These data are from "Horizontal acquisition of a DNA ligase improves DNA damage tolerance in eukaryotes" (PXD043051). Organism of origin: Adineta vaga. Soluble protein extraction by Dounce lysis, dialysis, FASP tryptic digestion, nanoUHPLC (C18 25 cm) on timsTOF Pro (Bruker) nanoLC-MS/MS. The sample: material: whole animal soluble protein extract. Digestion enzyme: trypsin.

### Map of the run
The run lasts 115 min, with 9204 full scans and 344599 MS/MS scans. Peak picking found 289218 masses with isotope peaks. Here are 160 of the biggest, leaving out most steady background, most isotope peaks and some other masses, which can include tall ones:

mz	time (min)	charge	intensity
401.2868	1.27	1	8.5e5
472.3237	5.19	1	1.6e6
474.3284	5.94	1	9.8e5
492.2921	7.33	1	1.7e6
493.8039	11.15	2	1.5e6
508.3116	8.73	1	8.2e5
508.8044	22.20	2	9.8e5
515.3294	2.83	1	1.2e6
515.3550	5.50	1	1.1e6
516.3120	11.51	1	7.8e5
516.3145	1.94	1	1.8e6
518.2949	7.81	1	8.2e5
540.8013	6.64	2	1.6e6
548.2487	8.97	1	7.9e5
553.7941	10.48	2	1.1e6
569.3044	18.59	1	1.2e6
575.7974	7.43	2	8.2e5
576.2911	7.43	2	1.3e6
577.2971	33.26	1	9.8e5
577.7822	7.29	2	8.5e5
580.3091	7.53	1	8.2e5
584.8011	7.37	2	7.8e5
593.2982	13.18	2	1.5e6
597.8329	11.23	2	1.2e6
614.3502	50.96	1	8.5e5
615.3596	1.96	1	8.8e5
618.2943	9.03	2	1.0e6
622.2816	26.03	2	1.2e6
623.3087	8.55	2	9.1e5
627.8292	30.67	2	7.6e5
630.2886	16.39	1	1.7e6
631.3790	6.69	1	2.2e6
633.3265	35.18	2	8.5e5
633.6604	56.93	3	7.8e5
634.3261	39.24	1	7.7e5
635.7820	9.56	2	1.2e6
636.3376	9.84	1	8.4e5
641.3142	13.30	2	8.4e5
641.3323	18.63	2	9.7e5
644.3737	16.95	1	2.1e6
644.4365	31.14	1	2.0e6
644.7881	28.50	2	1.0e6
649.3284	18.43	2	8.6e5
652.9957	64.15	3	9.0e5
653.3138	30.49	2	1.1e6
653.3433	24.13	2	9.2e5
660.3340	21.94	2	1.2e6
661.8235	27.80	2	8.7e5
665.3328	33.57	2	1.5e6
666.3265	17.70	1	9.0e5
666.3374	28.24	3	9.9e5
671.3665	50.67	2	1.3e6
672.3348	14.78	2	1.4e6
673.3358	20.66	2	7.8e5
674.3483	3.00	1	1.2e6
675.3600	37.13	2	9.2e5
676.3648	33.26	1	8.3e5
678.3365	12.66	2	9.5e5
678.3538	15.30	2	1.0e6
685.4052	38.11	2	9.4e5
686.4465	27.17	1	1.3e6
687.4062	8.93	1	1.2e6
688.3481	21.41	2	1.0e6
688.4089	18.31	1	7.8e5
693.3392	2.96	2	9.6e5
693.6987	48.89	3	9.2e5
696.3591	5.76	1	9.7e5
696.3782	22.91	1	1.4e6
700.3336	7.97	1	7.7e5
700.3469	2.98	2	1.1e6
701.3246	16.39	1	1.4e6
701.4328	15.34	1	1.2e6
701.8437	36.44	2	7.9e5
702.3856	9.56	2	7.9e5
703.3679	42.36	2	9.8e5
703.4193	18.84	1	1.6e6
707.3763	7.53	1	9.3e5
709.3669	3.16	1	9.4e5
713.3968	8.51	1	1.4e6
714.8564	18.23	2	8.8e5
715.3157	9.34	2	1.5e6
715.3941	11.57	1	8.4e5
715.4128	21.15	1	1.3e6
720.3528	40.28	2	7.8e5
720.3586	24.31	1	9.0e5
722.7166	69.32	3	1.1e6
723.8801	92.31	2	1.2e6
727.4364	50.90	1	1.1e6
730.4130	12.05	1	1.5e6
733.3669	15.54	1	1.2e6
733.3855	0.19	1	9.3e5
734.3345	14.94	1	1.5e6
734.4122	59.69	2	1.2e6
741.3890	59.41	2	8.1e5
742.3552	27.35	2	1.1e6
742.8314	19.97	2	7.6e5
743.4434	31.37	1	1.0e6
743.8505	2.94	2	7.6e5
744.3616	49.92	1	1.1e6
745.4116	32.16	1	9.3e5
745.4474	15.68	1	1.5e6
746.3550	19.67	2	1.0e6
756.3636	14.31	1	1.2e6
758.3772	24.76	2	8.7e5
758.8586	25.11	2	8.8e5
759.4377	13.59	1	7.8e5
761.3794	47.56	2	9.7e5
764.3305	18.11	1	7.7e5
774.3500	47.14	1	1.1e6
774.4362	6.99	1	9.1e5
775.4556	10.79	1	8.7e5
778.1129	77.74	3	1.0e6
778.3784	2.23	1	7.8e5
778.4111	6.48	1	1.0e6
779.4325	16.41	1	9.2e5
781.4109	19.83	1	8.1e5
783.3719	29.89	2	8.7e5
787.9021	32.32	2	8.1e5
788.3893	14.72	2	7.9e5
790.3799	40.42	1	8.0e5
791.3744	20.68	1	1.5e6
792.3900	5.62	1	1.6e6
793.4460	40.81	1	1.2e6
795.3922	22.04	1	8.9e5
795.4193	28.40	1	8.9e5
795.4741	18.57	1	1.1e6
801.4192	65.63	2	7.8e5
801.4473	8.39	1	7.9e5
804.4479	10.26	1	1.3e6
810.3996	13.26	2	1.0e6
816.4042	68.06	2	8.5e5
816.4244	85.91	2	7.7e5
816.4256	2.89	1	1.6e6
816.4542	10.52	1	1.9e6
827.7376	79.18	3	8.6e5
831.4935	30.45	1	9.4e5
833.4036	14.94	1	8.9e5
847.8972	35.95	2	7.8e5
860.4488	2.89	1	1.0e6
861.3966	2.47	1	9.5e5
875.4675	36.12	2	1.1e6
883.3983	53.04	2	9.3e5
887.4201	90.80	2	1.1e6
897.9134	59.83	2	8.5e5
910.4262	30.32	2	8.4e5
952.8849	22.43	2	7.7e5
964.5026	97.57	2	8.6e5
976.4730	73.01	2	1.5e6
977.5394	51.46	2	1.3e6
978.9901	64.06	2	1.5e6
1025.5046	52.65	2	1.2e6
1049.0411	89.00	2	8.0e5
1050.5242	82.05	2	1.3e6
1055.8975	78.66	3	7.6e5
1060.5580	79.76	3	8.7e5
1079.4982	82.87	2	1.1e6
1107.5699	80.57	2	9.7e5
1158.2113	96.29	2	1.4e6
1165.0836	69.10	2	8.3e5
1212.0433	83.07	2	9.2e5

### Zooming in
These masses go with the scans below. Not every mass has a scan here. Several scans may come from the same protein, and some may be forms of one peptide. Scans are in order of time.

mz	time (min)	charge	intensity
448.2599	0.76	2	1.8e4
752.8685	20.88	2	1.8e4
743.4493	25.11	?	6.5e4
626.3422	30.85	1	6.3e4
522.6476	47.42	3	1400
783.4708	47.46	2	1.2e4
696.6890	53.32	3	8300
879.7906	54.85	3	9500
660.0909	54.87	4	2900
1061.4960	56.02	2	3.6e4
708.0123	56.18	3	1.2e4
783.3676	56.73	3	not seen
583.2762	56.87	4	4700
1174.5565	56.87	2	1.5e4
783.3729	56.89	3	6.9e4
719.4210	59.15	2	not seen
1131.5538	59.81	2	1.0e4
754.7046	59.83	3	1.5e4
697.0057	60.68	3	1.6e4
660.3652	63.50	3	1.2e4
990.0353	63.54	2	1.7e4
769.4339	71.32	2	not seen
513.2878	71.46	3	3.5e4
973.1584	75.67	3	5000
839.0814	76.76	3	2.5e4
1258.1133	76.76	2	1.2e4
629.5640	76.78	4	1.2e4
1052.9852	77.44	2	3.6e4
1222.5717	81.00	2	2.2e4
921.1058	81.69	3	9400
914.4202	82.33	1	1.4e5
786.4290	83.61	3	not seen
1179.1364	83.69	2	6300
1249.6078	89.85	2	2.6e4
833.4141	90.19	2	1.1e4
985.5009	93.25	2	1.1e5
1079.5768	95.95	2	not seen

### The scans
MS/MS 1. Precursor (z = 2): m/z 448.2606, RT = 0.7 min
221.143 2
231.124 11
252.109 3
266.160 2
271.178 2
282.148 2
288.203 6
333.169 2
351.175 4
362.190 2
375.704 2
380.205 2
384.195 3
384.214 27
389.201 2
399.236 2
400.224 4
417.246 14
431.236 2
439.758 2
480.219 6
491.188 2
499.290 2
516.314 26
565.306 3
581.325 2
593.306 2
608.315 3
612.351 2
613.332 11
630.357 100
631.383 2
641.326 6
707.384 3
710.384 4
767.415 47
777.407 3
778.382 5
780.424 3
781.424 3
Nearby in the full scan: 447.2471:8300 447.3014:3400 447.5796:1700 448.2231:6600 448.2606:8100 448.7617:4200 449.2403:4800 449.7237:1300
Fragment annotation: {"y2 +LR": 288.203, "y3 +E": 417.246, "y4 +V": 516.314, "y5 +N": 630.357, "y6 +H": 767.415, "y6++": 384.214, "b2 +KH": 266.160, "b3 +N": 380.205, "b5 +VE": 608.315, "y2-NH3": 271.178, "y3-H2O": 399.236, "y3-NH3": 400.224, "y4-NH3": 499.290, "y5-H2O": 612.351, "y5-NH3": 613.332, "b3-H2O": 362.190, "int HN": 252.109, "int HNV": 351.175, "int HNVE": 480.219}
Possible sequences:
1. KHNVELR | high, 99%

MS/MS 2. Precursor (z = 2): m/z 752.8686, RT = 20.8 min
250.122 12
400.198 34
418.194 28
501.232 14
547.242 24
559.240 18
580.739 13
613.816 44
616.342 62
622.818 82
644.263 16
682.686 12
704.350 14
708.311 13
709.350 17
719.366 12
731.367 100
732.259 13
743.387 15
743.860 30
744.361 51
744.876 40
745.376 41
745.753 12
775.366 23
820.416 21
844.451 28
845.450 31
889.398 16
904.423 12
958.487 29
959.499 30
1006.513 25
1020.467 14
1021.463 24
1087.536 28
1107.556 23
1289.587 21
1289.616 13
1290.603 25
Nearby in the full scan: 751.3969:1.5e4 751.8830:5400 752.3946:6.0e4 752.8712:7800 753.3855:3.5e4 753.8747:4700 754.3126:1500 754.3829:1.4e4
Fragment annotation: none made
Possible sequences: none found

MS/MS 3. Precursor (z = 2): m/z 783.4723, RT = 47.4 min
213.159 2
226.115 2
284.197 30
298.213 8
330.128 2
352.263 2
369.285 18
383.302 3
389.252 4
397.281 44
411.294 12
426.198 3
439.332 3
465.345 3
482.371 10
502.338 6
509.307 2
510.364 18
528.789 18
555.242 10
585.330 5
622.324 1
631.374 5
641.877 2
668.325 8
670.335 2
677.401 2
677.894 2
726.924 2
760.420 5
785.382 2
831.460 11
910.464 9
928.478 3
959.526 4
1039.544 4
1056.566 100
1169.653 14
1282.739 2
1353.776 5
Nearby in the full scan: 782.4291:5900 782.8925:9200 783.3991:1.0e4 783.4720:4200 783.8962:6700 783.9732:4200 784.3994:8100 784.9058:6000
Fragment annotation: {"y3 +NKK": 389.252, "y4 +I": 502.338, "y5 +E": 631.374, "y6 +E": 760.420, "y7 +A": 831.460, "y8 +Q": 959.526, "y9 +P": 1056.566, "y9++": 528.789, "y10 +I": 1169.653, "y10++": 585.330, "y11 +L": 1282.739, "y11++": 641.877, "y12 +A": 1353.776, "y12++": 677.401, "y13++ +V": 726.924, "b2 +LV": 213.159, "b3 +A": 284.197, "b4 +L": 397.281, "b5 +I": 510.364, "y9-NH3": 1039.544, "a4": 369.285, "a5": 482.371, "int ALI": 298.213, "int AEE": 330.128, "int PQAE": 426.198, "int PQAEE": 555.242, "int PQAEEI": 668.325}
Possible sequences:
1. LVALIPQAEEINKK | high, 99%

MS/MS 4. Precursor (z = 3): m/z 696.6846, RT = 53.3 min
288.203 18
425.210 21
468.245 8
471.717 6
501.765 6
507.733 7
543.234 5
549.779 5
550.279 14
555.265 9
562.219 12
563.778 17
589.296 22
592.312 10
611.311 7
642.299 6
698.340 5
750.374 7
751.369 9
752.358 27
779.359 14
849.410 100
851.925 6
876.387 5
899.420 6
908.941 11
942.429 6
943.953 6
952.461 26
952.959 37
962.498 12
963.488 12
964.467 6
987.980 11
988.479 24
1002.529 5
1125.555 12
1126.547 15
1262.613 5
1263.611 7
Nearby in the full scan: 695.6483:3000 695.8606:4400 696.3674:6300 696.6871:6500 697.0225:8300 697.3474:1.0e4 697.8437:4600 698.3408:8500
Fragment annotation: {"y2 +IR": 288.203, "y5 +ADD": 589.296, "y6 +Y": 752.358, "y7 +P": 849.410, "y7++": 425.210, "y8 +L": 962.498, "y9 +Y": 1125.555, "y10 +H": 1262.613, "y14++": 851.925, "y15++ +N": 908.941, "y16++ +S": 952.461, "y17++ +A": 987.980, "b9": 963.488, "b10 +Y": 1126.547, "b10++": 563.778, "b13++ +LPY": 750.374, "y16-NH3++": 943.953, "b10-NH3++": 555.265, "b11-H2O++": 611.311, "int PYADD": 562.219, "y16++ isotope": 952.959, "y17++ isotope": 988.479, "y10 isotope": 1263.611}
Possible sequences:
1. IASNGFHVHYLPYADDIR | medium, 80%
2. LASNGFHVHYLPYADDIR | very low, 20%
The I/L forms fit the peaks equally well.

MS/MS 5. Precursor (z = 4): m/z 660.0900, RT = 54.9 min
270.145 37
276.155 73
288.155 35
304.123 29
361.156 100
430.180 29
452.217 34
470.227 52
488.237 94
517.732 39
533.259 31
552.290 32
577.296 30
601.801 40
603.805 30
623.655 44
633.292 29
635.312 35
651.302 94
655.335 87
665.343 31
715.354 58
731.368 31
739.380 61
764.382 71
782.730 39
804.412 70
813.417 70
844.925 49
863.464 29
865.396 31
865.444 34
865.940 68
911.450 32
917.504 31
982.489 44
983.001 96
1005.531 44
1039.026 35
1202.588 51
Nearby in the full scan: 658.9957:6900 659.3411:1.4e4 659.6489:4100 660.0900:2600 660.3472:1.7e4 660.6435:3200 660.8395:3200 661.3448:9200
Fragment annotation: {"y2 +EK": 276.155, "y4 +PD": 488.237, "y5 +Y": 651.302, "y6 +I": 764.382, "y7 +F": 911.450, "y10 +PGH": 1202.588, "y10++": 601.801, "y14++": 865.444, "y14+++": 577.296, "y16++ +PH": 982.489, "y16+++": 655.335, "y17++ +L": 1039.026, "b3 +SLS": 288.155, "y4-H2O": 470.227, "y5-H2O": 633.292, "b3-H2O": 270.145, "b4-H2O": 430.180, "int LSC[Carbamidomethyl]": 361.156, "int PGHFIY": 715.354, "y14++ isotope": 865.940}
Possible sequences:
1. SLSC[Carbamidomethyl]LLPHHYVKPGHFIYPDEK | fairly high, 90%

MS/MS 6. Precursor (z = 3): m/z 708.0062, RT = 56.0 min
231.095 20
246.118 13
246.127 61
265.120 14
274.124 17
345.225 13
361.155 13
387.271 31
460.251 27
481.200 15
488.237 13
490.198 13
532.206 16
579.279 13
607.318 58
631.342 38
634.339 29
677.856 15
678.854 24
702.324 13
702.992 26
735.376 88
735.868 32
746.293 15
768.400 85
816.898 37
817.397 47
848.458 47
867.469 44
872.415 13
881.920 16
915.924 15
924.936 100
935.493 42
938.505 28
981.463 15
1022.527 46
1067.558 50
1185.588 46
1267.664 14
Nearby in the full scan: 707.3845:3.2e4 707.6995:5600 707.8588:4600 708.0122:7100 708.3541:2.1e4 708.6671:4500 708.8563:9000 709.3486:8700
Fragment annotation: {"y3 +VIR": 387.271, "y5 +ED": 631.342, "y6 +H": 768.400, "y7 +V": 867.469, "y8 +A": 938.505, "y9 +E": 1067.558, "y11 +TV": 1267.664, "y11++": 634.339, "y12++ +S": 677.856, "y13++ +D": 735.376, "y14++ +Y": 816.898, "y16++ +SE": 924.936, "y17++ +L": 981.463, "b2 +C[Carbamidomethyl]L": 274.124, "b3 +S": 361.155, "b4 +E": 490.198, "y15-H2O++": 872.415, "y16-H2O++": 915.924, "a2": 246.127, "p-NH3+++": 702.324, "y14++ isotope": 817.397}
Possible sequences:
1. C[Carbamidomethyl]LSEYDSTVEAVHEDVIR | fairly high, 90%

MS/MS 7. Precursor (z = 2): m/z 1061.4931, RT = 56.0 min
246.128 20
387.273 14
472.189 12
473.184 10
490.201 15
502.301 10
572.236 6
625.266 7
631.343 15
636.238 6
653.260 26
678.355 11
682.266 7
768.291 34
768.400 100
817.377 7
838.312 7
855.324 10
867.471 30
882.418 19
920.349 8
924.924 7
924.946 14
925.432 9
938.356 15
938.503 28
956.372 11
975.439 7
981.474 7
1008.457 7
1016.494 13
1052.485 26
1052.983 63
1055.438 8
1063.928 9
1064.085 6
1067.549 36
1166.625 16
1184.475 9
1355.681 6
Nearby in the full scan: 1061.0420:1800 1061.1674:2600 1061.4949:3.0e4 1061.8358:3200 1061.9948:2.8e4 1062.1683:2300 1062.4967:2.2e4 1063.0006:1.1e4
The same neutral mass as scan 6, in a different charge state and at about the same time. Recurring here: scan 6's y3, y5, y6, y7, y8, y9, y16++ and y17++.
Fragment annotation: {"y3 +VIR": 387.273, "y4 +D": 502.301, "y5 +E": 631.343, "y6 +H": 768.400, "y7 +V": 867.471, "y8 +A": 938.503, "y9 +E": 1067.549, "y10 +V": 1166.625, "y16++": 924.924, "y17++ +L": 981.474, "b4": 490.201, "b5 +Y": 653.260, "b6 +D": 768.291, "b7 +S": 855.324, "b8 +T": 956.372, "b9 +V": 1055.438, "b10 +E": 1184.475, "b4-H2O": 472.189, "b8-H2O": 938.356, "a2": 246.128, "a5": 625.266, "p-H2O++": 1052.485, "p-NH3++": 1052.983, "y16++ isotope": 925.432}
Possible sequences:
1. C[Carbamidomethyl]LSEYDSTVEAVHEDVIR | high, 99%

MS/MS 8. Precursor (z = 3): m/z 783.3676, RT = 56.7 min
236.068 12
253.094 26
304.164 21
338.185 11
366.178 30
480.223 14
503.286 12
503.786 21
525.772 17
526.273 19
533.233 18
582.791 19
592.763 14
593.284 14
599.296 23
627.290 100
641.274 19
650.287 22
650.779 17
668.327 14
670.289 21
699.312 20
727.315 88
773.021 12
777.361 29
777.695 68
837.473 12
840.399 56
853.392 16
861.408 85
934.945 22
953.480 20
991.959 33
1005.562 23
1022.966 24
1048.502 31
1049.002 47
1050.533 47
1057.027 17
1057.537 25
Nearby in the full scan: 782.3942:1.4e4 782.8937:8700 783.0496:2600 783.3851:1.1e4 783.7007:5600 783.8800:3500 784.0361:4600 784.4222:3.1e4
Fragment annotation: {"y2 +ER": 304.164, "y4 +ND": 533.233, "y5 +H": 670.289, "y6 +G": 727.315, "y7 +I": 840.399, "y8 +L": 953.480, "y9 +P": 1050.533, "y9++": 525.772, "y10++ +N": 582.791, "y12++ +GN": 668.327, "y16++": 861.408, "y17++ +F": 934.945, "y18++ +N": 991.959, "y19++ +I": 1048.502, "b2 +DH": 253.094, "b3 +I": 366.178, "b4 +N": 480.223, "b5 +F": 627.290, "b11++": 592.763, "b19++": 1022.966, "b12-NH3++": 641.274, "a3": 338.185, "a5": 599.296, "p-H2O+++": 777.361, "p-NH3+++": 777.695, "y9++ isotope": 526.273, "y19++ isotope": 1049.002}
Possible sequences:
1. DHINFPSMAGNNPLIGHNDER | high, 99%

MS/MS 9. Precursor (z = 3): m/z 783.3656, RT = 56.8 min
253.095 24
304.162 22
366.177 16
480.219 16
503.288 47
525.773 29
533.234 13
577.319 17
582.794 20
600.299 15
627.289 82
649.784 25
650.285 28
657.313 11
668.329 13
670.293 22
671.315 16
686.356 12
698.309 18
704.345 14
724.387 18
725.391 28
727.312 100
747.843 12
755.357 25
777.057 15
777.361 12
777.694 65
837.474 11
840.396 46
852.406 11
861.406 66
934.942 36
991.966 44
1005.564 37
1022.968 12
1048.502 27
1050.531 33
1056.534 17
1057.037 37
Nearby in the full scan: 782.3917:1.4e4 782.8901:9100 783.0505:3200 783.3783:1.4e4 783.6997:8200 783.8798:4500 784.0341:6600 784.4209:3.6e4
The same precursor as scan 8 and at about the same time. The peaks in common include that scan's y9, y9++, y10++, y12++, y16++, y17++, y18++ and y19++.
Fragment annotation: {"y2 +ER": 304.162, "y4 +ND": 533.234, "y5 +H": 670.293, "y6 +G": 727.312, "y7 +I": 840.396, "y9 +PL": 1050.531, "y9++": 525.773, "y10++ +N": 582.794, "y12++ +GN": 668.329, "y16++": 861.406, "y17++ +F": 934.942, "y18++ +N": 991.966, "y19++ +I": 1048.502, "b2 +DH": 253.095, "b3 +I": 366.177, "b4 +N": 480.219, "b5 +F": 627.289, "b12++": 649.784, "b13++ +P": 698.309, "b19++": 1022.968, "y16-H2O++": 852.406, "p-H2O+++": 777.361, "p-NH3+++": 777.694, "b12++ isotope": 650.285}
Possible sequences:
1. DHINFPSMAGNNPLIGHNDER | high, 99%

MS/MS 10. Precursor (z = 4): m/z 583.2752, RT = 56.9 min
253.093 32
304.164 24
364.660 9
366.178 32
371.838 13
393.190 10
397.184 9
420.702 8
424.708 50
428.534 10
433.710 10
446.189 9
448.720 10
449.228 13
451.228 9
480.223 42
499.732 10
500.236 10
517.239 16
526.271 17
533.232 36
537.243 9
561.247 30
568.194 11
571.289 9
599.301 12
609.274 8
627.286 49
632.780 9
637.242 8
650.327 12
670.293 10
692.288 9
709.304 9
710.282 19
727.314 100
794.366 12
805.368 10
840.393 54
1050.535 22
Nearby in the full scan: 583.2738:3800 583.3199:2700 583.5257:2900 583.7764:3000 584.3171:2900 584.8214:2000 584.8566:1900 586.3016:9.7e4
Against scan 9, the neutral mass is about 18.00 Da lighter. The peaks in common include that scan's b4, b5, y2, y4, y5, y6, y7 and y9.
Fragment annotation: {"y2 +ER": 304.164, "y4 +ND": 533.232, "y5 +H": 670.293, "y6 +G": 727.314, "y7 +I": 840.393, "y7++": 420.702, "y9 +PL": 1050.535, "b2 +DH": 253.093, "b3 +I": 366.178, "b4 +N": 480.223, "b5 +F": 627.286, "b7++ +PS[Dehydrated]": 397.184, "y6-H2O": 709.304, "y6-NH3": 710.282, "b5-H2O": 609.274}
Possible sequences:
1. DHINFPS[Dehydrated]MAGNNPLIGHNDER | fairly high, 85%
2. another sequence or form | very low, 15%

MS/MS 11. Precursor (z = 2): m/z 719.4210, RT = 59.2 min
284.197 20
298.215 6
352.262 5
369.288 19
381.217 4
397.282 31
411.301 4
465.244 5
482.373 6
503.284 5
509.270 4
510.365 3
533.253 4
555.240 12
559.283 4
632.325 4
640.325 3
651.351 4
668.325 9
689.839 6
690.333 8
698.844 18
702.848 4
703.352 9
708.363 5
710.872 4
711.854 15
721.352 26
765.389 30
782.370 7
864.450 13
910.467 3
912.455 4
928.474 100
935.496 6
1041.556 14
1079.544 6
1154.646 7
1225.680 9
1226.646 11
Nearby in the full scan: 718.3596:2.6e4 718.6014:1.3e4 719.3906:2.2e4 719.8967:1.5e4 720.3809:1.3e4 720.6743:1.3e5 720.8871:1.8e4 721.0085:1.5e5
Relative to scan 3, the neutral mass is about 128.10 Da lighter. The peaks in common include that scan's b3, b4 and b5. Moved by the same mass: that scan's y5 to 503.284 (y4 here), y6 to 632.325 (y5 here), y9 to 928.474 (y8 here), y10 to 1041.556 (y9 here), y11 to 1154.646 (y10 here).
Fragment annotation: {"y4": 503.284, "y5 +E": 632.325, "y8 +PQA": 928.474, "y9 +I": 1041.556, "y10 +L": 1154.646, "y11 +A": 1225.680, "b3 +LVA": 284.197, "b4 +L": 397.282, "b5 +I": 510.365, "y8-H2O": 910.467, "a4": 369.288, "a5": 482.373, "int ALI": 298.215, "int PQAEE": 555.240, "int PQAEEI": 668.325}
Possible sequences:
1. LVALIPQAEEINK | high, 99%

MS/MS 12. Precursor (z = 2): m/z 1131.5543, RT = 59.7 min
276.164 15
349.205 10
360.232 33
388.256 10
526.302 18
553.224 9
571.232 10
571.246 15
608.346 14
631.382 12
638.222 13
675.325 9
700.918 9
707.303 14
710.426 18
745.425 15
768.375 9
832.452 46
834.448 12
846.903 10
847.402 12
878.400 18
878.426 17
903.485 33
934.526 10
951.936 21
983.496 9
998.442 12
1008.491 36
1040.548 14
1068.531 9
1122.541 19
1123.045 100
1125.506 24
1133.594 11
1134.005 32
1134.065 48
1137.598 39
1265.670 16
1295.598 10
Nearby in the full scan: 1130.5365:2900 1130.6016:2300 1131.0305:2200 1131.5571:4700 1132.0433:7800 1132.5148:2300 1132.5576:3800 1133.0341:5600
Fragment annotation: {"y5": 631.382, "y6 +N": 745.425, "y7 +S": 832.452, "y8 +A": 903.485, "y9 +H": 1040.548, "y10 +P": 1137.598, "y11 +Q": 1265.670, "y15++": 878.400, "y16++ +F": 951.936, "y17++ +I": 1008.491, "b3 +VFI": 360.232, "b5 +FT": 608.346, "b6 +C[Carbamidomethyl]": 768.375, "b9 +NDQ": 1125.506, "b12-NH3++": 707.303, "p-H2O++": 1122.541, "p-NH3++": 1123.045}
Possible sequences:
1. VFIFTC[Carbamidomethyl]NDQPHASNLTLER | high, 99%

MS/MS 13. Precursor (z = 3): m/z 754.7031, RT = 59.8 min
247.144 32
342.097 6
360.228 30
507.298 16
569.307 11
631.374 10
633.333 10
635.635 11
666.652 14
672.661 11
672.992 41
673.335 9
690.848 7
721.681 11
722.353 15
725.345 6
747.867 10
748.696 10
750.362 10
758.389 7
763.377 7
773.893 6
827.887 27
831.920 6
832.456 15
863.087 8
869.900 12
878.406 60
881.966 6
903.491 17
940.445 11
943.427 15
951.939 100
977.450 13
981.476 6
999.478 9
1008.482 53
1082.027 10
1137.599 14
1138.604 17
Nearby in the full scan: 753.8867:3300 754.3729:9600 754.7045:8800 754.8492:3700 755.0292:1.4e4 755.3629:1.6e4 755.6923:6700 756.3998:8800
Same neutral mass as scan 12, in a different charge state and at about the same time. Shared peaks include scan 12's b3, y5, y7, y8, y10, y15++, y16++ and y17++.
Fragment annotation: {"y5": 631.374, "y7 +SN": 832.456, "y8 +A": 903.491, "y10 +PH": 1137.599, "y10++": 569.307, "y11++ +Q": 633.333, "y12++ +D": 690.848, "y13++ +N": 747.867, "y14++ +C[Carbamidomethyl]": 827.887, "y15++ +T": 878.406, "y16++ +F": 951.939, "y17++ +I": 1008.482, "y17+++": 672.661, "y18++ +F": 1082.027, "y18+++": 721.681, "b2 +VF": 247.144, "b3 +I": 360.228, "b4 +F": 507.298, "y15-NH3++": 869.900, "y16-NH3++": 943.427, "y17-H2O++": 999.478, "b6-H2O": 750.362, "p-H2O+++": 748.696, "y10 isotope": 1138.604}
Possible sequences:
1. VFIFTC[Carbamidomethyl]NDQPHASNLTLER | high, 99%

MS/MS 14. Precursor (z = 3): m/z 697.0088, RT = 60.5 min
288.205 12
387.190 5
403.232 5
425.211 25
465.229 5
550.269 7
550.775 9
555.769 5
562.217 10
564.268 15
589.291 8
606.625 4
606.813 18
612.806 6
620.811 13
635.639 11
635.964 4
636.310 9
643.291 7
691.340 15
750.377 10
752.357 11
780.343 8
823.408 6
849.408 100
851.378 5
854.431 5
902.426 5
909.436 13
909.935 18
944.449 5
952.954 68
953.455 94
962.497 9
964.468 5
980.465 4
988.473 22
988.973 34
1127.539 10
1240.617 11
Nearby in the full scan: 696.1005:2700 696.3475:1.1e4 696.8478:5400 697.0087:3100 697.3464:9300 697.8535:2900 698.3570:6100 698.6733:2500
Fragment annotation: {"y2 +IR": 288.205, "y3 +D": 403.232, "y5 +AD": 589.291, "y6 +Y": 752.357, "y7 +P": 849.408, "y7++": 425.211, "y8 +L": 962.497, "y13++": 823.408, "y15++ +N[Deamidated]G": 909.436, "y15+++": 606.625, "y16++ +S": 952.954, "y16+++": 635.639, "y17++ +A": 988.473, "b4": 387.190, "b9": 964.468, "b10 +Y": 1127.539, "b10++": 564.268, "b11 +L": 1240.617, "b11++": 620.811, "y16-NH3++": 944.449, "p-NH3+++": 691.340, "int PYADD": 562.217, "y15++ isotope": 909.935, "y16++ isotope": 953.455, "y17++ isotope": 988.973}
Possible sequences:
1. IASN[Deamidated]GFHVHYLPYADDIR | fairly high, 95%

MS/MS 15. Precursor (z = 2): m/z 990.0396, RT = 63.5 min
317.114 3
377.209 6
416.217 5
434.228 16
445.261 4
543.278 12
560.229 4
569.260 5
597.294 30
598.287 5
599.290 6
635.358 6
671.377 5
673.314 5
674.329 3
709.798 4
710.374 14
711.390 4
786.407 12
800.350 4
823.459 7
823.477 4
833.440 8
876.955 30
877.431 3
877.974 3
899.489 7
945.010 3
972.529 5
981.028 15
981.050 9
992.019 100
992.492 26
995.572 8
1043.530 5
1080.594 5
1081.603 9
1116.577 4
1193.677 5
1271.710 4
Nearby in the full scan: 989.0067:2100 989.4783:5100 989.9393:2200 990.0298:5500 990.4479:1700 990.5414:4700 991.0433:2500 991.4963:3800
Fragment annotation: {"y3 +TEK": 377.209, "y4 +G": 434.228, "y5 +Y": 597.294, "y6 +L": 710.374, "y7 +I": 823.459, "y10 +SGI": 1080.594, "y11 +L": 1193.677, "y15++": 833.440, "y16++ +S": 876.955, "b5": 543.278, "b6 +K": 671.377, "b7 +D": 786.407, "b8 +L": 899.489, "b10 +SG": 1043.530, "b12++ +II": 635.358, "y4-H2O": 416.217, "p-H2O++": 981.028}
Possible sequences:
1. IISNDKDLSGIILYGTEK | high, 99%

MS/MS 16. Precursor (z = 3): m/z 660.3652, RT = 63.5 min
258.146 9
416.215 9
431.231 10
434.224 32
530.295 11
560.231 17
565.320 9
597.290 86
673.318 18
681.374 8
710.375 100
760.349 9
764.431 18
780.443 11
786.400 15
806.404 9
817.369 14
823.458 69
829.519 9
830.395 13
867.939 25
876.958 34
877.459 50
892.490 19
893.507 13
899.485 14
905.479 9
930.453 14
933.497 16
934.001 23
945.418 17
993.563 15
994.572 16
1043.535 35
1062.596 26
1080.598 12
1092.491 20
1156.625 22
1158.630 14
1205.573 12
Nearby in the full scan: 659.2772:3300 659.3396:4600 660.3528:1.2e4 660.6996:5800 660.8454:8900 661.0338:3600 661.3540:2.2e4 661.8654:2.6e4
The same neutral mass as scan 15, at another charge and at about the same time. Recurring here: scan 15's b8, b10, y4, y5, y6, y7, y10 and y16++.
Fragment annotation: {"y4": 434.224, "y5 +Y": 597.290, "y6 +L": 710.375, "y7 +I": 823.458, "y9 +GI": 993.563, "y10 +S": 1080.598, "y16++": 876.958, "y17++ +I": 933.497, "b7": 786.400, "b8 +L": 899.485, "b10 +SG": 1043.535, "b11 +I": 1156.625, "y2-H2O": 258.146, "y4-H2O": 416.215, "y10-H2O": 1062.596, "b14-H2O++": 764.431, "y16++ isotope": 877.459, "y17++ isotope": 934.001, "y9 isotope": 994.572}
Possible sequences:
1. IISNDKDLSGIILYGTEK | high, 99%

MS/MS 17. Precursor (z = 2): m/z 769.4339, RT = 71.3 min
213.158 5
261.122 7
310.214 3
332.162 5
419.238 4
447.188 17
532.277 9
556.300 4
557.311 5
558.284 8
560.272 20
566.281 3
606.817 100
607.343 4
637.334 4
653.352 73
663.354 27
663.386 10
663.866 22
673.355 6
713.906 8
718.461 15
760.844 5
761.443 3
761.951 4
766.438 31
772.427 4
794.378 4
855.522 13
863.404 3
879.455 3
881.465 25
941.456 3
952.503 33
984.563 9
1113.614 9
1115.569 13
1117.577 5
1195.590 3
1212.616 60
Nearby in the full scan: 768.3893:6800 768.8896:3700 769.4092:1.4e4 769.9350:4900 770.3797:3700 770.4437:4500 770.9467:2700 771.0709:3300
Fragment annotation: {"y3 +FPR": 419.238, "y4 +H": 556.300, "y5 +P": 653.352, "y6 +I": 766.438, "y7 +D": 881.465, "y8 +A": 952.503, "y9 +Y": 1115.569, "y9++": 558.284, "y10 +P": 1212.616, "y10++": 606.817, "y11++ +I": 663.354, "b2 +IV": 213.158, "b7": 772.427, "y10-NH3": 1195.590, "int PY": 261.122, "int VIP": 310.214, "int PYA": 332.162, "int PYAD": 447.188, "int PYADI": 560.272}
Possible sequences:
1. IVIPYADIPHFPR | high, 99%

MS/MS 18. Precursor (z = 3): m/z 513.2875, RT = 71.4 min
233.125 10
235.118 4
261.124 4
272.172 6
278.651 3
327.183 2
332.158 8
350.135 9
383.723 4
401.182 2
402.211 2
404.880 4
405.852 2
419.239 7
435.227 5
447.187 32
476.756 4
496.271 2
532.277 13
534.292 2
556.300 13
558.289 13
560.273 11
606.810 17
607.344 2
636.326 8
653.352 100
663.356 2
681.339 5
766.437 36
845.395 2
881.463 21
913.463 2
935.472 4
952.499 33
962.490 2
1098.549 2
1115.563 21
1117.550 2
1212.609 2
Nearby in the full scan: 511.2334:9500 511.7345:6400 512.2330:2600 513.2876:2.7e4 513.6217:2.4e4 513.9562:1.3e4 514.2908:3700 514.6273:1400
The same neutral mass as scan 17, in a different charge state and at about the same time. Recurring here: that scan's y6, y7, y8, y9, y9++, y10, y10++ and y11++.
Fragment annotation: {"y2 +PR": 272.172, "y3 +F": 419.239, "y4 +H": 556.300, "y4++": 278.651, "y5 +P": 653.352, "y5++": 327.183, "y6 +I": 766.437, "y6++": 383.723, "y7 +D": 881.463, "y8 +A": 952.499, "y8++": 476.756, "y9 +Y": 1115.563, "y9++": 558.289, "y10 +P": 1212.609, "y10++": 606.810, "y10+++": 404.880, "y11++ +I": 663.356, "y3-NH3": 402.211, "y5-NH3": 636.326, "y8-NH3": 935.472, "y9-NH3": 1098.549, "int PH": 235.118, "int PY": 261.124, "int PYA": 332.158, "int YAD": 350.135, "int PYAD": 447.187, "int PYADI": 560.273}
Possible sequences:
1. IVIPYADIPHFPR | high, 99%

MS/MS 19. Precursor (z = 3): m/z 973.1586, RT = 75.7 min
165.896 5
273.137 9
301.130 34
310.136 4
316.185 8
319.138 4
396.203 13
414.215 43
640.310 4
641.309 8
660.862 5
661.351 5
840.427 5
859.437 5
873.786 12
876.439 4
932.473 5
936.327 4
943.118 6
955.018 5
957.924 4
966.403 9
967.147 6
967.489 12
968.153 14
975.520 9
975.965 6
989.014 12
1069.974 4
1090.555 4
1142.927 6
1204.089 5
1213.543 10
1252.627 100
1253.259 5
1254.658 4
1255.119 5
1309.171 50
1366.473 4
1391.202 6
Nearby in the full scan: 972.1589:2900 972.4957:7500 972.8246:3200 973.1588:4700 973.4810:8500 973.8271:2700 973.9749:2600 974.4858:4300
Fragment annotation: {"y5++": 316.185, "y11++": 660.862, "y16++": 932.473, "y17++ +I": 989.014, "y21++": 1204.089, "y22++ +P": 1252.627, "y23++ +L": 1309.171, "b2 +HY": 301.130, "b3 +L": 414.215, "b5 +PE": 640.310, "b3-H2O": 396.203, "a2": 273.137, "p-H2O+++": 967.147, "p-NH3+++": 967.489}
Possible sequences:
1. HYLPETAEILMPSDIQYGIDVSNRR | fairly high, 90%

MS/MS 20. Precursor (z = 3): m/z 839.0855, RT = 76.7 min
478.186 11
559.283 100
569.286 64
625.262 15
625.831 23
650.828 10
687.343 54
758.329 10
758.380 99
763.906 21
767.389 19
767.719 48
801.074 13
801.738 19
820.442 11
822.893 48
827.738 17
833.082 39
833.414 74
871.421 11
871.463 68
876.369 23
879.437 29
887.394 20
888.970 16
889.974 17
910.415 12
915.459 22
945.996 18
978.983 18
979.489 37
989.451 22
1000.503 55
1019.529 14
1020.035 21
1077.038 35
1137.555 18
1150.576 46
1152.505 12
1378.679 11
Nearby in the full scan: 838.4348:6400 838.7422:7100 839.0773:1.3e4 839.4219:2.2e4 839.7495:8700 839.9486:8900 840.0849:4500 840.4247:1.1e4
Fragment annotation: {"y5": 559.283, "y6 +Q": 687.343, "y7 +A": 758.380, "y8 +L": 871.463, "y9 +E": 1000.503, "y10 +H": 1137.555, "y10++": 569.286, "y11++ +L": 625.831, "y13++ +YI": 763.906, "y14++ +I": 820.442, "y15++ +H": 888.970, "y16++ +N": 945.996, "y17++ +F": 1019.529, "y18++ +D": 1077.038, "y19++ +F": 1150.576, "y19+++": 767.389, "y20+++ +T": 801.074, "b4": 478.186, "b5 +F": 625.262, "b7 +NH": 876.369, "b8 +I": 989.451, "b9 +Y": 1152.505, "b11 +IL": 1378.679, "b13++ +HE": 822.893, "b14++ +L": 879.437, "b16++ +AQ": 978.983, "p-H2O+++": 833.082, "p-NH3+++": 833.414, "y19+++ isotope": 767.719, "b16++ isotope": 979.489, "y17++ isotope": 1020.035}
Possible sequences:
1. NTFDFNHIYILHELAQPSAER | high, 99%

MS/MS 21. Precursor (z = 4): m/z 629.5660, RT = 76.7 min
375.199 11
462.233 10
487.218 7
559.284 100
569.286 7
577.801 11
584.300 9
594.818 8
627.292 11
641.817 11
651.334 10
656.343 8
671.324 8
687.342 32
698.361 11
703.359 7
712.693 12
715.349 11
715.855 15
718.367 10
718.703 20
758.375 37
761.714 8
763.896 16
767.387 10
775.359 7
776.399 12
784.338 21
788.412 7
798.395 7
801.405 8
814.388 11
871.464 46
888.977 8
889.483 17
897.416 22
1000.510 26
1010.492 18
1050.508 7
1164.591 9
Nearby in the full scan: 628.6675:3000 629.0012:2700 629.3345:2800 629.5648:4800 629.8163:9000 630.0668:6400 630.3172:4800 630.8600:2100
Same neutral mass as scan 20, in a different charge state and at about the same time. Shared peaks include that scan's y6, y7, y8, y9, y10++, y13++, y15++ and y19+++.
Fragment annotation: {"y3 +AER": 375.199, "y4 +S": 462.233, "y5 +P": 559.284, "y6 +Q": 687.342, "y7 +A": 758.375, "y8 +L": 871.464, "y9 +E": 1000.510, "y10++ +H": 569.286, "y13++ +YIL": 763.896, "y15++ +HI": 888.977, "y18+++ +DFN": 718.367, "y19+++ +F": 767.387, "b13-NH3++": 814.388, "y18+++ isotope": 718.703}
Possible sequences:
1. NTFDFNHIYILHELAQPSAER | high, 99%

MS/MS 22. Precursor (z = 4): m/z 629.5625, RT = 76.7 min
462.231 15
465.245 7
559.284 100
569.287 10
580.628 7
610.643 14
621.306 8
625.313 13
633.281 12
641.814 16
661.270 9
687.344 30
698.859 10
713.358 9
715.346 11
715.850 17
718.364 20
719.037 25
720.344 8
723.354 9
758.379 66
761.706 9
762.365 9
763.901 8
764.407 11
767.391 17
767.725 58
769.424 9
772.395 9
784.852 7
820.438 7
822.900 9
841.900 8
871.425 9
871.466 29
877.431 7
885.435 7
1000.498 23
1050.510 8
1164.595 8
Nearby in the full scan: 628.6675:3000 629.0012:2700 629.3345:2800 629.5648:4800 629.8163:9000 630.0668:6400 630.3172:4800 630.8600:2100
Same neutral mass as scan 20, in a different charge state and at about the same time. Shared peaks include that scan's y6, y7, y8, y9, y10++, y13++, y14++ and y19+++.
Fragment annotation: {"y4": 462.231, "y5 +P": 559.284, "y6 +Q": 687.344, "y7 +A": 758.379, "y8 +L": 871.466, "y9 +E": 1000.498, "y10++ +H": 569.287, "y13++ +YIL": 763.901, "y14++ +I": 820.438, "y18+++": 718.364, "y19+++ +F": 767.391, "b13++": 822.900, "p-NH3++++": 625.313, "y13++ isotope": 764.407}
Possible sequences:
1. NTFDFNHIYILHELAQPSAER | high, 99%

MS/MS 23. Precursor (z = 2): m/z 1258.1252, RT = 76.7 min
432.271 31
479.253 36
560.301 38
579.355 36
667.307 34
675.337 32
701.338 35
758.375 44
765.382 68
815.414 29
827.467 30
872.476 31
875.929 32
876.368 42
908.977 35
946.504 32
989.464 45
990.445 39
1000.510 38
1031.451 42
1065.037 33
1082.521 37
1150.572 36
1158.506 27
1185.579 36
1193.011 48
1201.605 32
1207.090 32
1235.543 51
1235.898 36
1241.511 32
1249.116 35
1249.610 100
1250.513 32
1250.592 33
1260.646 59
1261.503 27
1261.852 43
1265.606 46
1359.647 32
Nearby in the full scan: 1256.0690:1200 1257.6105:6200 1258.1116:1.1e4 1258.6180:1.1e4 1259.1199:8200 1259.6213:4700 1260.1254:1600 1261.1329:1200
Same neutral mass as scan 20, at another charge and at about the same time. Shared peaks include that scan's b7, b8, y7, y9 and y19++.
Fragment annotation: {"y7": 758.375, "y9 +EL": 1000.510, "y19++": 1150.572, "b7": 876.368, "b8 +I": 989.464, "b10 +YI": 1265.606, "p-H2O++": 1249.116, "p-NH3++": 1249.610}
Possible sequences:
1. NTFDFNHIYILHELAQPSAER | fairly high, 90%

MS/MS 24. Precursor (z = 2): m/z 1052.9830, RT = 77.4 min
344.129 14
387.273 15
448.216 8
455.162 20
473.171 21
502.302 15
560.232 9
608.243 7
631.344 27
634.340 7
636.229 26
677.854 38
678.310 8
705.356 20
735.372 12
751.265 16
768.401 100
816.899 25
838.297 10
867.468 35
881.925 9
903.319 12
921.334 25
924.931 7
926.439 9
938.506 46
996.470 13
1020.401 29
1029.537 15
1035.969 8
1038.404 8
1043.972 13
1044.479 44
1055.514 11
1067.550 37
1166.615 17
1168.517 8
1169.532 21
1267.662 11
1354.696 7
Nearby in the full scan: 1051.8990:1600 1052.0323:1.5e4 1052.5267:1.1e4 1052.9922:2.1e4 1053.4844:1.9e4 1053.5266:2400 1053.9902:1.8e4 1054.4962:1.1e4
Against scan 7, this peptide measures about 17.02 Da lighter. The peaks in common include scan 7's y4, y5, y6, y7, y8, y9, y10 and y16++. Shifted by that mass: that scan's b4 to 473.171, b5 to 636.229, b6 to 751.265, b7 to 838.297, b9 to 1038.404.
Fragment annotation: {"y3 +VIR": 387.273, "y4 +D": 502.302, "y5 +E": 631.344, "y6 +H": 768.401, "y7 +V": 867.468, "y8 +A": 938.506, "y9 +E": 1067.550, "y10 +V": 1166.615, "y11 +T": 1267.662, "y11++": 634.340, "y12 +S": 1354.696, "y12++": 677.854, "y13++ +D": 735.372, "y14++ +Y": 816.899, "y16++ +SE": 924.931, "b3 +C[Pyro-carbamidomethyl]LS": 344.129, "b4 +E": 473.171, "b5 +Y": 636.229, "b6 +D": 751.265, "b7 +S": 838.297, "b9 +TV": 1038.404, "b4-H2O": 455.162, "b8-H2O": 921.334, "b9-H2O": 1020.401, "a5": 608.243, "p-H2O++": 1043.972, "p-NH3++": 1044.479}
Possible sequences:
1. C[Pyro-carbamidomethyl]LSEYDSTVEAVHEDVIR | medium, 75%
2. another sequence or form | very low, 25%

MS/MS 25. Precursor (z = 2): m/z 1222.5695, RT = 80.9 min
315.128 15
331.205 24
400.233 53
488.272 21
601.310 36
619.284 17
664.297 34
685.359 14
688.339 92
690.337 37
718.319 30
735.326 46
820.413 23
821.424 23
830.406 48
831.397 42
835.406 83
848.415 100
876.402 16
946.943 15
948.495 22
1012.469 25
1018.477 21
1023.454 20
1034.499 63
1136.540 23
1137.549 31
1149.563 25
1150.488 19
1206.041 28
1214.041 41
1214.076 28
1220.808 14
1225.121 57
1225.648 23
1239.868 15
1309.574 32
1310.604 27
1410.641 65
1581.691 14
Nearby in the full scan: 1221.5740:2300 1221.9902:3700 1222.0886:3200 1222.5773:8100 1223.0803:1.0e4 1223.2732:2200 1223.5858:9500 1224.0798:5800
Fragment annotation: {"y3 +PQR": 400.233, "y5 +NS": 601.310, "y6 +S": 688.339, "y7 +F": 835.406, "y8 +L": 948.495, "y10 +SN": 1149.563, "y11 +C[Carbamidomethyl]": 1309.574, "y12 +T": 1410.641, "y17++": 1012.469, "b6": 664.297, "b7 +A": 735.326, "b8 +L": 848.415, "b9 +W": 1034.499, "y16-NH3++": 946.943, "b8-H2O": 830.406, "b8-NH3": 831.397, "p-NH3++": 1214.041, "int NEA": 315.128}
Possible sequences:
1. GYSLNEALWTC[Carbamidomethyl]SNLFSNSPQR | high, 99%

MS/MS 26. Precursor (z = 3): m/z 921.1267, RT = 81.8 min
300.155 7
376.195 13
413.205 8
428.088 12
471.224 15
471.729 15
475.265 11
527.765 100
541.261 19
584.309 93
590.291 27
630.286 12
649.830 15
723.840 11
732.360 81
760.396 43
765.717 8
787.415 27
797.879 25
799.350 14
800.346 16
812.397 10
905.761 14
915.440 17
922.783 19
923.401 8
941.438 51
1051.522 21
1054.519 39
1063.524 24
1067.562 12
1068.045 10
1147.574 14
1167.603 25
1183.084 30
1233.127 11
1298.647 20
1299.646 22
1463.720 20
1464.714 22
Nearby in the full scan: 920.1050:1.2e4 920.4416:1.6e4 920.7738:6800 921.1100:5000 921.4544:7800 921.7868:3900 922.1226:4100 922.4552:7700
Fragment annotation: {"y3 +SNR": 376.195, "y4 +V": 475.265, "y5 +D": 590.291, "y7 +GI": 760.396, "y9 +QY": 1051.522, "y13": 1463.720, "y13++": 732.360, "y14++ +M": 797.879, "b7": 812.397, "b8 +E": 941.438, "b8++": 471.224, "b9 +I": 1054.519, "b9++": 527.765, "b10 +L": 1167.603, "b10++": 584.309, "b11 +M": 1298.647, "b11++": 649.830, "y10-NH3": 1147.574, "y13-NH3++": 723.840, "b13-H2O": 1464.714, "p-NH3+++": 915.440, "int PSDI": 413.205, "int PSDIQ": 541.261, "b8++ isotope": 471.729, "b11 isotope": 1299.646}
Possible sequences:
1. HYLPETAEILMPSDIQYGIDVSNR | fairly high, 90%

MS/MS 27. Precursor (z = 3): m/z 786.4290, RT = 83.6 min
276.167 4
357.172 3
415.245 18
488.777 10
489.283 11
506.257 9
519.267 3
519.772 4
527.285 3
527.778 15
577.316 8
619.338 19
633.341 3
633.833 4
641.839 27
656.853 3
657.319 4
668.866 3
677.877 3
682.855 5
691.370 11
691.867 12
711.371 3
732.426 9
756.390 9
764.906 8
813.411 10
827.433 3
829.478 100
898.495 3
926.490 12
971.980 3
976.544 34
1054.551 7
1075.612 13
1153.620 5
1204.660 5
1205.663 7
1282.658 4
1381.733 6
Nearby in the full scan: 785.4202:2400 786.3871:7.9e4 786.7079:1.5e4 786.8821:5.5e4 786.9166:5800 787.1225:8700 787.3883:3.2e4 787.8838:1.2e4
Fragment annotation: {"y2 +TR": 276.167, "y4 +TE": 506.257, "y5 +L": 619.338, "y6 +I": 732.426, "y7 +P": 829.478, "y7++": 415.245, "y8 +F": 976.544, "y8++": 488.777, "y9 +V": 1075.612, "y10 +E": 1204.660, "b6": 657.319, "b7 +V": 756.390, "b8 +G": 813.411, "b9 +I": 926.490, "b10 +Q": 1054.551, "b10++": 527.778, "b11 +V": 1153.620, "b11++": 577.316, "b12 +E": 1282.658, "b12++": 641.839, "b13 +V": 1381.733, "b13++": 691.370, "b14++ +F": 764.906, "b10-NH3++": 519.267, "b13-NH3++": 682.855, "a9": 898.495, "y8++ isotope": 489.283, "b10-NH3++ isotope": 519.772, "b13++ isotope": 691.867, "y10 isotope": 1205.663}
Possible sequences:
1. AKDLNDVGIQVEVFPILTETR | high, 99%

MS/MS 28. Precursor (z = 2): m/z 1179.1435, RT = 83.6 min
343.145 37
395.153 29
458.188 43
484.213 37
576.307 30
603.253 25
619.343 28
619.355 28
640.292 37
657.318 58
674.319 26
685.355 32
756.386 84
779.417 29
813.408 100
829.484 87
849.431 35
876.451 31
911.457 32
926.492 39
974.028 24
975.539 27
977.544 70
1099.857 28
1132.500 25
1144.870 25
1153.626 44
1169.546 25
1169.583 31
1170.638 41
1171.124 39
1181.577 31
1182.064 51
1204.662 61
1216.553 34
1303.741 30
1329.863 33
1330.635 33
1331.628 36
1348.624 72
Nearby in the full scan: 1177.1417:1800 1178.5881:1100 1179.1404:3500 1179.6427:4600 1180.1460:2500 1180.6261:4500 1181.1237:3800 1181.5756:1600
Same neutral mass as scan 27, in a different charge state and at about the same time. Recurring here: scan 27's b6, b7, b8, b9, b11, y5, y7 and y10.
Fragment annotation: {"y5": 619.343, "y7 +PI": 829.484, "y10 +EVF": 1204.662, "y11 +V": 1303.741, "b6": 657.318, "b7 +V": 756.386, "b8 +G": 813.408, "b9 +I": 926.492, "b11 +QV": 1153.626, "b6-NH3": 640.292, "p-NH3++": 1170.638, "int DLND": 458.188}
Possible sequences:
1. AKDLNDVGIQVEVFPILTETR | fairly high, 90%

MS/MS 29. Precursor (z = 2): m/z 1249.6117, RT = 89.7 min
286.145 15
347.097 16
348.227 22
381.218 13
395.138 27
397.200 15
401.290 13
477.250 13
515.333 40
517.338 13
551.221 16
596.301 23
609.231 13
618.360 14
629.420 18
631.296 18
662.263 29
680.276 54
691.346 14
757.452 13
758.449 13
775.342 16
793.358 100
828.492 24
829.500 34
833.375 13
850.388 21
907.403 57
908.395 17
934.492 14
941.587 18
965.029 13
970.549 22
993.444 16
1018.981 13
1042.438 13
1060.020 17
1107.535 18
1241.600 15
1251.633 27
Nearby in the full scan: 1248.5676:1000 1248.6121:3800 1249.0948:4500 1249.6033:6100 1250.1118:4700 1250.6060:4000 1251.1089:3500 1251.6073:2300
Fragment annotation: {"y3 +LLR": 401.290, "y4 +N": 515.333, "y6 +EI": 757.452, "y7 +A": 828.492, "y8 +I": 941.587, "b3 +EGV": 286.145, "b5 +YC[Carbamidomethyl]": 609.231, "b6 +A": 680.276, "b7 +L": 793.358, "b8 +G": 850.388, "b9 +G": 907.403, "b6-H2O": 662.263, "b7-H2O": 775.342, "int YC[Carbamidomethyl]A": 395.138}
Possible sequences:
1. EGVYC[Carbamidomethyl]ALGGPC[Carbamidomethyl]YETIAEINLLR | high, 99%

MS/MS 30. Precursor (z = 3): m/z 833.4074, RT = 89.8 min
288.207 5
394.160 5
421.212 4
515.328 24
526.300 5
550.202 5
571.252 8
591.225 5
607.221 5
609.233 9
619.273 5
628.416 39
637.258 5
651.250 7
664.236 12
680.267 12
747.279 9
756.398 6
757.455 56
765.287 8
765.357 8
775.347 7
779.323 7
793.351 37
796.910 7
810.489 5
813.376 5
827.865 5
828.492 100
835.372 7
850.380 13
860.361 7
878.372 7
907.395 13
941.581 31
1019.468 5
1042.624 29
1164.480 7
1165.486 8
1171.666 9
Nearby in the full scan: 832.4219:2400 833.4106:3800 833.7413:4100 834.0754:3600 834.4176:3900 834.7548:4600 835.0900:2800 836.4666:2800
The same neutral mass as scan 29, in a different charge state and at about the same time. Recurring here: that scan's b6, b7, b8, b9, y4, y6, y7 and y8.
Fragment annotation: {"y4": 515.328, "y5 +I": 628.416, "y6 +E": 757.455, "y7 +A": 828.492, "y8 +I": 941.581, "y9 +T": 1042.624, "y10 +E": 1171.666, "b5": 609.233, "b6 +A": 680.267, "b7 +L": 793.351, "b8 +G": 850.380, "b9 +G": 907.395, "b11 +PC[Carbamidomethyl]": 1164.480, "y7-H2O": 810.489, "b5-H2O": 591.225, "b7-H2O": 775.347, "a7": 765.357, "int YET": 394.160, "b11 isotope": 1165.486}
Possible sequences:
1. EGVYC[Carbamidomethyl]ALGGPC[Carbamidomethyl]YETIAEINLLR | high, 99%

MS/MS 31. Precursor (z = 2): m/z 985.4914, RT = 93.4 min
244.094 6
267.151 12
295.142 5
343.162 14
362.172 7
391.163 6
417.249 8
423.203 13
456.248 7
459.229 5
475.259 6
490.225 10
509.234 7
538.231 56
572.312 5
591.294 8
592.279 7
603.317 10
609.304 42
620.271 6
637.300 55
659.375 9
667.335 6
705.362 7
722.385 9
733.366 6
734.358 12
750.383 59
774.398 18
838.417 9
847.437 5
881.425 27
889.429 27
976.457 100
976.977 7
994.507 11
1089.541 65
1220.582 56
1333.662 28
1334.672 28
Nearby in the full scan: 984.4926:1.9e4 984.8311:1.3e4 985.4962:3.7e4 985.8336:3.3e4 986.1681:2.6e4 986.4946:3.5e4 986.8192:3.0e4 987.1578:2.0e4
Fragment annotation: {"y3 +ELR": 417.249, "y5 +EL": 659.375, "y6 +D": 774.398, "y7 +D": 889.429, "y8 +S": 976.457, "y9 +L": 1089.541, "y10 +M": 1220.582, "y11 +L": 1333.662, "y11++": 667.335, "y14++ +QDV": 838.417, "b2 +FF": 295.142, "b3 +Q": 423.203, "b4 +D": 538.231, "b5 +V": 637.300, "b6 +L": 750.383, "b7 +M": 881.425, "b8 +L": 994.507, "b5-NH3": 620.271, "b6-NH3": 733.366, "a2": 267.151, "a5": 609.304, "a6": 722.385, "p-NH3++": 976.977, "int QD": 244.094, "int QDV": 343.162, "int FQD": 391.163, "int QDVL": 456.248, "int DVLM": 459.229, "y11 isotope": 1334.672}
Possible sequences:
1. FFQDVLMLSDDELELR | high, 98%

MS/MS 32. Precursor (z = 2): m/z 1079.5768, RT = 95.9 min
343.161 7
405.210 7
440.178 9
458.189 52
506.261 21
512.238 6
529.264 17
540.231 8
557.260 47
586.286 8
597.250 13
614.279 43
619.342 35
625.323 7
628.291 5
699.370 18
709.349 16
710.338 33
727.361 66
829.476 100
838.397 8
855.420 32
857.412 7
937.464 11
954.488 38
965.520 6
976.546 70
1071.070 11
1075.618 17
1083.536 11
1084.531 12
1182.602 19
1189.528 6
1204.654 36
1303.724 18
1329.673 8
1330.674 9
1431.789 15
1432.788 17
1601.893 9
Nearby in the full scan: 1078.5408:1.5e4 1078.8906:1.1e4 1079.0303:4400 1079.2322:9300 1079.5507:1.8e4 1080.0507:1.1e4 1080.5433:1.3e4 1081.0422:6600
Compared with scan 27, the neutral mass is about 199.13 Da lighter. Shared peaks include scan 27's y4, y5, y7, y8, y9 and y10. Moved by the same mass: scan 27's b6 to 458.189 (b4 here), b7 to 557.260 (b5 here), b8 to 614.279 (b6 here), b9 to 727.361 (b7 here), b10 to 855.420 (b8 here).
Fragment annotation: {"y3 +ETR": 405.210, "y4 +T": 506.261, "y5 +L": 619.342, "y7 +PI": 829.476, "y8 +F": 976.546, "y9 +V": 1075.618, "y10 +E": 1204.654, "y11 +V": 1303.724, "y12 +Q": 1431.789, "y14 +GI": 1601.893, "y17++ +NDV": 965.520, "b3 +DLN": 343.161, "b4 +D": 458.189, "b5 +V": 557.260, "b6 +G": 614.279, "b7 +I": 727.361, "b8 +Q": 855.420, "b9 +V": 954.488, "b10 +E": 1083.536, "b11 +V": 1182.602, "b12 +F": 1329.673, "b4-H2O": 440.178, "b5-NH3": 540.231, "b6-NH3": 597.250, "b7-H2O": 709.349, "b7-NH3": 710.338, "b8-NH3": 838.397, "b9-NH3": 937.464, "a5": 529.264, "a6": 586.286, "a7": 699.370, "p-NH3++": 1071.070, "b10 isotope": 1084.531, "b12 isotope": 1330.674, "y12 isotope": 1432.788}
Possible sequences:
1. DLNDVGIQVEVFPILTETR | high, 99%

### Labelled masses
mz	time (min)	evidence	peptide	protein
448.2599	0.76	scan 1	KHNVELR	a variant or close relative of Purine nucleoside phosphorylase (A0A814RNK1)
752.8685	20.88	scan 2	unlabelled	-
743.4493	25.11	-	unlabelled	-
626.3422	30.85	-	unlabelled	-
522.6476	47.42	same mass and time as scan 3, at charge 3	LVALIPQAEEINKK	a variant or close relative of Purine nucleoside phosphorylase (A0A814RNK1)
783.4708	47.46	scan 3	LVALIPQAEEINKK	a variant or close relative of Purine nucleoside phosphorylase (A0A814RNK1)
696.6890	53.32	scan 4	IASNGFHVHYLPYADDIR (I or L uncertain)	Purine nucleoside phosphorylase (A0A814RNK1)
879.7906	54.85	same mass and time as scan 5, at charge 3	SLSC[Carbamidomethyl]LLPHHYVKPGHFIYPDEK	Purine nucleoside phosphorylase (A0A814RNK1)
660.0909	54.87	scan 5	SLSC[Carbamidomethyl]LLPHHYVKPGHFIYPDEK	Purine nucleoside phosphorylase (A0A814RNK1)
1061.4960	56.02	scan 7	C[Carbamidomethyl]LSEYDSTVEAVHEDVIR	a variant or close relative of Purine nucleoside phosphorylase (A0A814RNK1)
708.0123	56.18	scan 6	C[Carbamidomethyl]LSEYDSTVEAVHEDVIR	a variant or close relative of Purine nucleoside phosphorylase (A0A814RNK1)
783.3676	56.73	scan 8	DHINFPSMAGNNPLIGHNDER	a variant or close relative of Purine nucleoside phosphorylase (A0A814RNK1)
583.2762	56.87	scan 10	DHINFPS[Dehydrated]MAGNNPLIGHNDER	a variant or close relative of Purine nucleoside phosphorylase (A0A814RNK1)
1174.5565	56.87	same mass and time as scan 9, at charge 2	DHINFPSMAGNNPLIGHNDER	a variant or close relative of Purine nucleoside phosphorylase (A0A814RNK1)
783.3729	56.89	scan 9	DHINFPSMAGNNPLIGHNDER	a variant or close relative of Purine nucleoside phosphorylase (A0A814RNK1)
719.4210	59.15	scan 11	LVALIPQAEEINK	a variant or close relative of Purine nucleoside phosphorylase (A0A814RNK1)
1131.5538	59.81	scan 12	VFIFTC[Carbamidomethyl]NDQPHASNLTLER	Purine nucleoside phosphorylase (A0A814RNK1)
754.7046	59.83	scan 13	VFIFTC[Carbamidomethyl]NDQPHASNLTLER	Purine nucleoside phosphorylase (A0A814RNK1)
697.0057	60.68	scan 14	IASN[Deamidated]GFHVHYLPYADDIR	Purine nucleoside phosphorylase (A0A814RNK1)
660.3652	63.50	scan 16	IISNDKDLSGIILYGTEK	Purine nucleoside phosphorylase (A0A814RNK1)
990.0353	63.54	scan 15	IISNDKDLSGIILYGTEK	Purine nucleoside phosphorylase (A0A814RNK1)
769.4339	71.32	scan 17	IVIPYADIPHFPR	Purine nucleoside phosphorylase (A0A814RNK1)
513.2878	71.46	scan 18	IVIPYADIPHFPR	Purine nucleoside phosphorylase (A0A814RNK1)
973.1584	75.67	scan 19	HYLPETAEILMPSDIQYGIDVSNRR	Purine nucleoside phosphorylase (A0A814RNK1)
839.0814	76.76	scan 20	NTFDFNHIYILHELAQPSAER	a variant or close relative of Purine nucleoside phosphorylase (A0A814RNK1)
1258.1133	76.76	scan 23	NTFDFNHIYILHELAQPSAER	a variant or close relative of Purine nucleoside phosphorylase (A0A814RNK1)
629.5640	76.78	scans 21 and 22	NTFDFNHIYILHELAQPSAER	a variant or close relative of Purine nucleoside phosphorylase (A0A814RNK1)
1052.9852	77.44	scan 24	C[Pyro-carbamidomethyl]LSEYDSTVEAVHEDVIR (uncertain)	a variant or close relative of Purine nucleoside phosphorylase (A0A814RNK1), if the peptide is right
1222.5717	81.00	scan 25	GYSLNEALWTC[Carbamidomethyl]SNLFSNSPQR	Purine nucleoside phosphorylase (A0A814RNK1)
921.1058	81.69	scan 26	HYLPETAEILMPSDIQYGIDVSNR	Purine nucleoside phosphorylase (A0A814RNK1)
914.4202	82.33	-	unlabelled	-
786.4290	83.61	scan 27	AKDLNDVGIQVEVFPILTETR	Purine nucleoside phosphorylase (A0A814RNK1)
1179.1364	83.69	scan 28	AKDLNDVGIQVEVFPILTETR	Purine nucleoside phosphorylase (A0A814RNK1)
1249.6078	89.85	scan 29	EGVYC[Carbamidomethyl]ALGGPC[Carbamidomethyl]YETIAEINLLR	a variant or close relative of Purine nucleoside phosphorylase (A0A814RNK1)
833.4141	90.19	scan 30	EGVYC[Carbamidomethyl]ALGGPC[Carbamidomethyl]YETIAEINLLR	a variant or close relative of Purine nucleoside phosphorylase (A0A814RNK1)
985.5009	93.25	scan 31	FFQDVLMLSDDELELR	Purine nucleoside phosphorylase (A0A814RNK1)
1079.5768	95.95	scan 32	DLNDVGIQVEVFPILTETR	Purine nucleoside phosphorylase (A0A814RNK1)

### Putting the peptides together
- Scans 1, 3, 4, 5, 6, 7, 8, 9, 10, 11, 12, 13, 14, 15, 16, 17, 18, 19, 20, 21, 22, 23, 25, 26, 27, 28, 29, 30, 31 and 32: 18 peptides of Purine nucleoside phosphorylase (XAT740_LOCUS20147, A0A814RNK1, Adineta ricciae) or of its close relatives. Scan 24 may belong here too.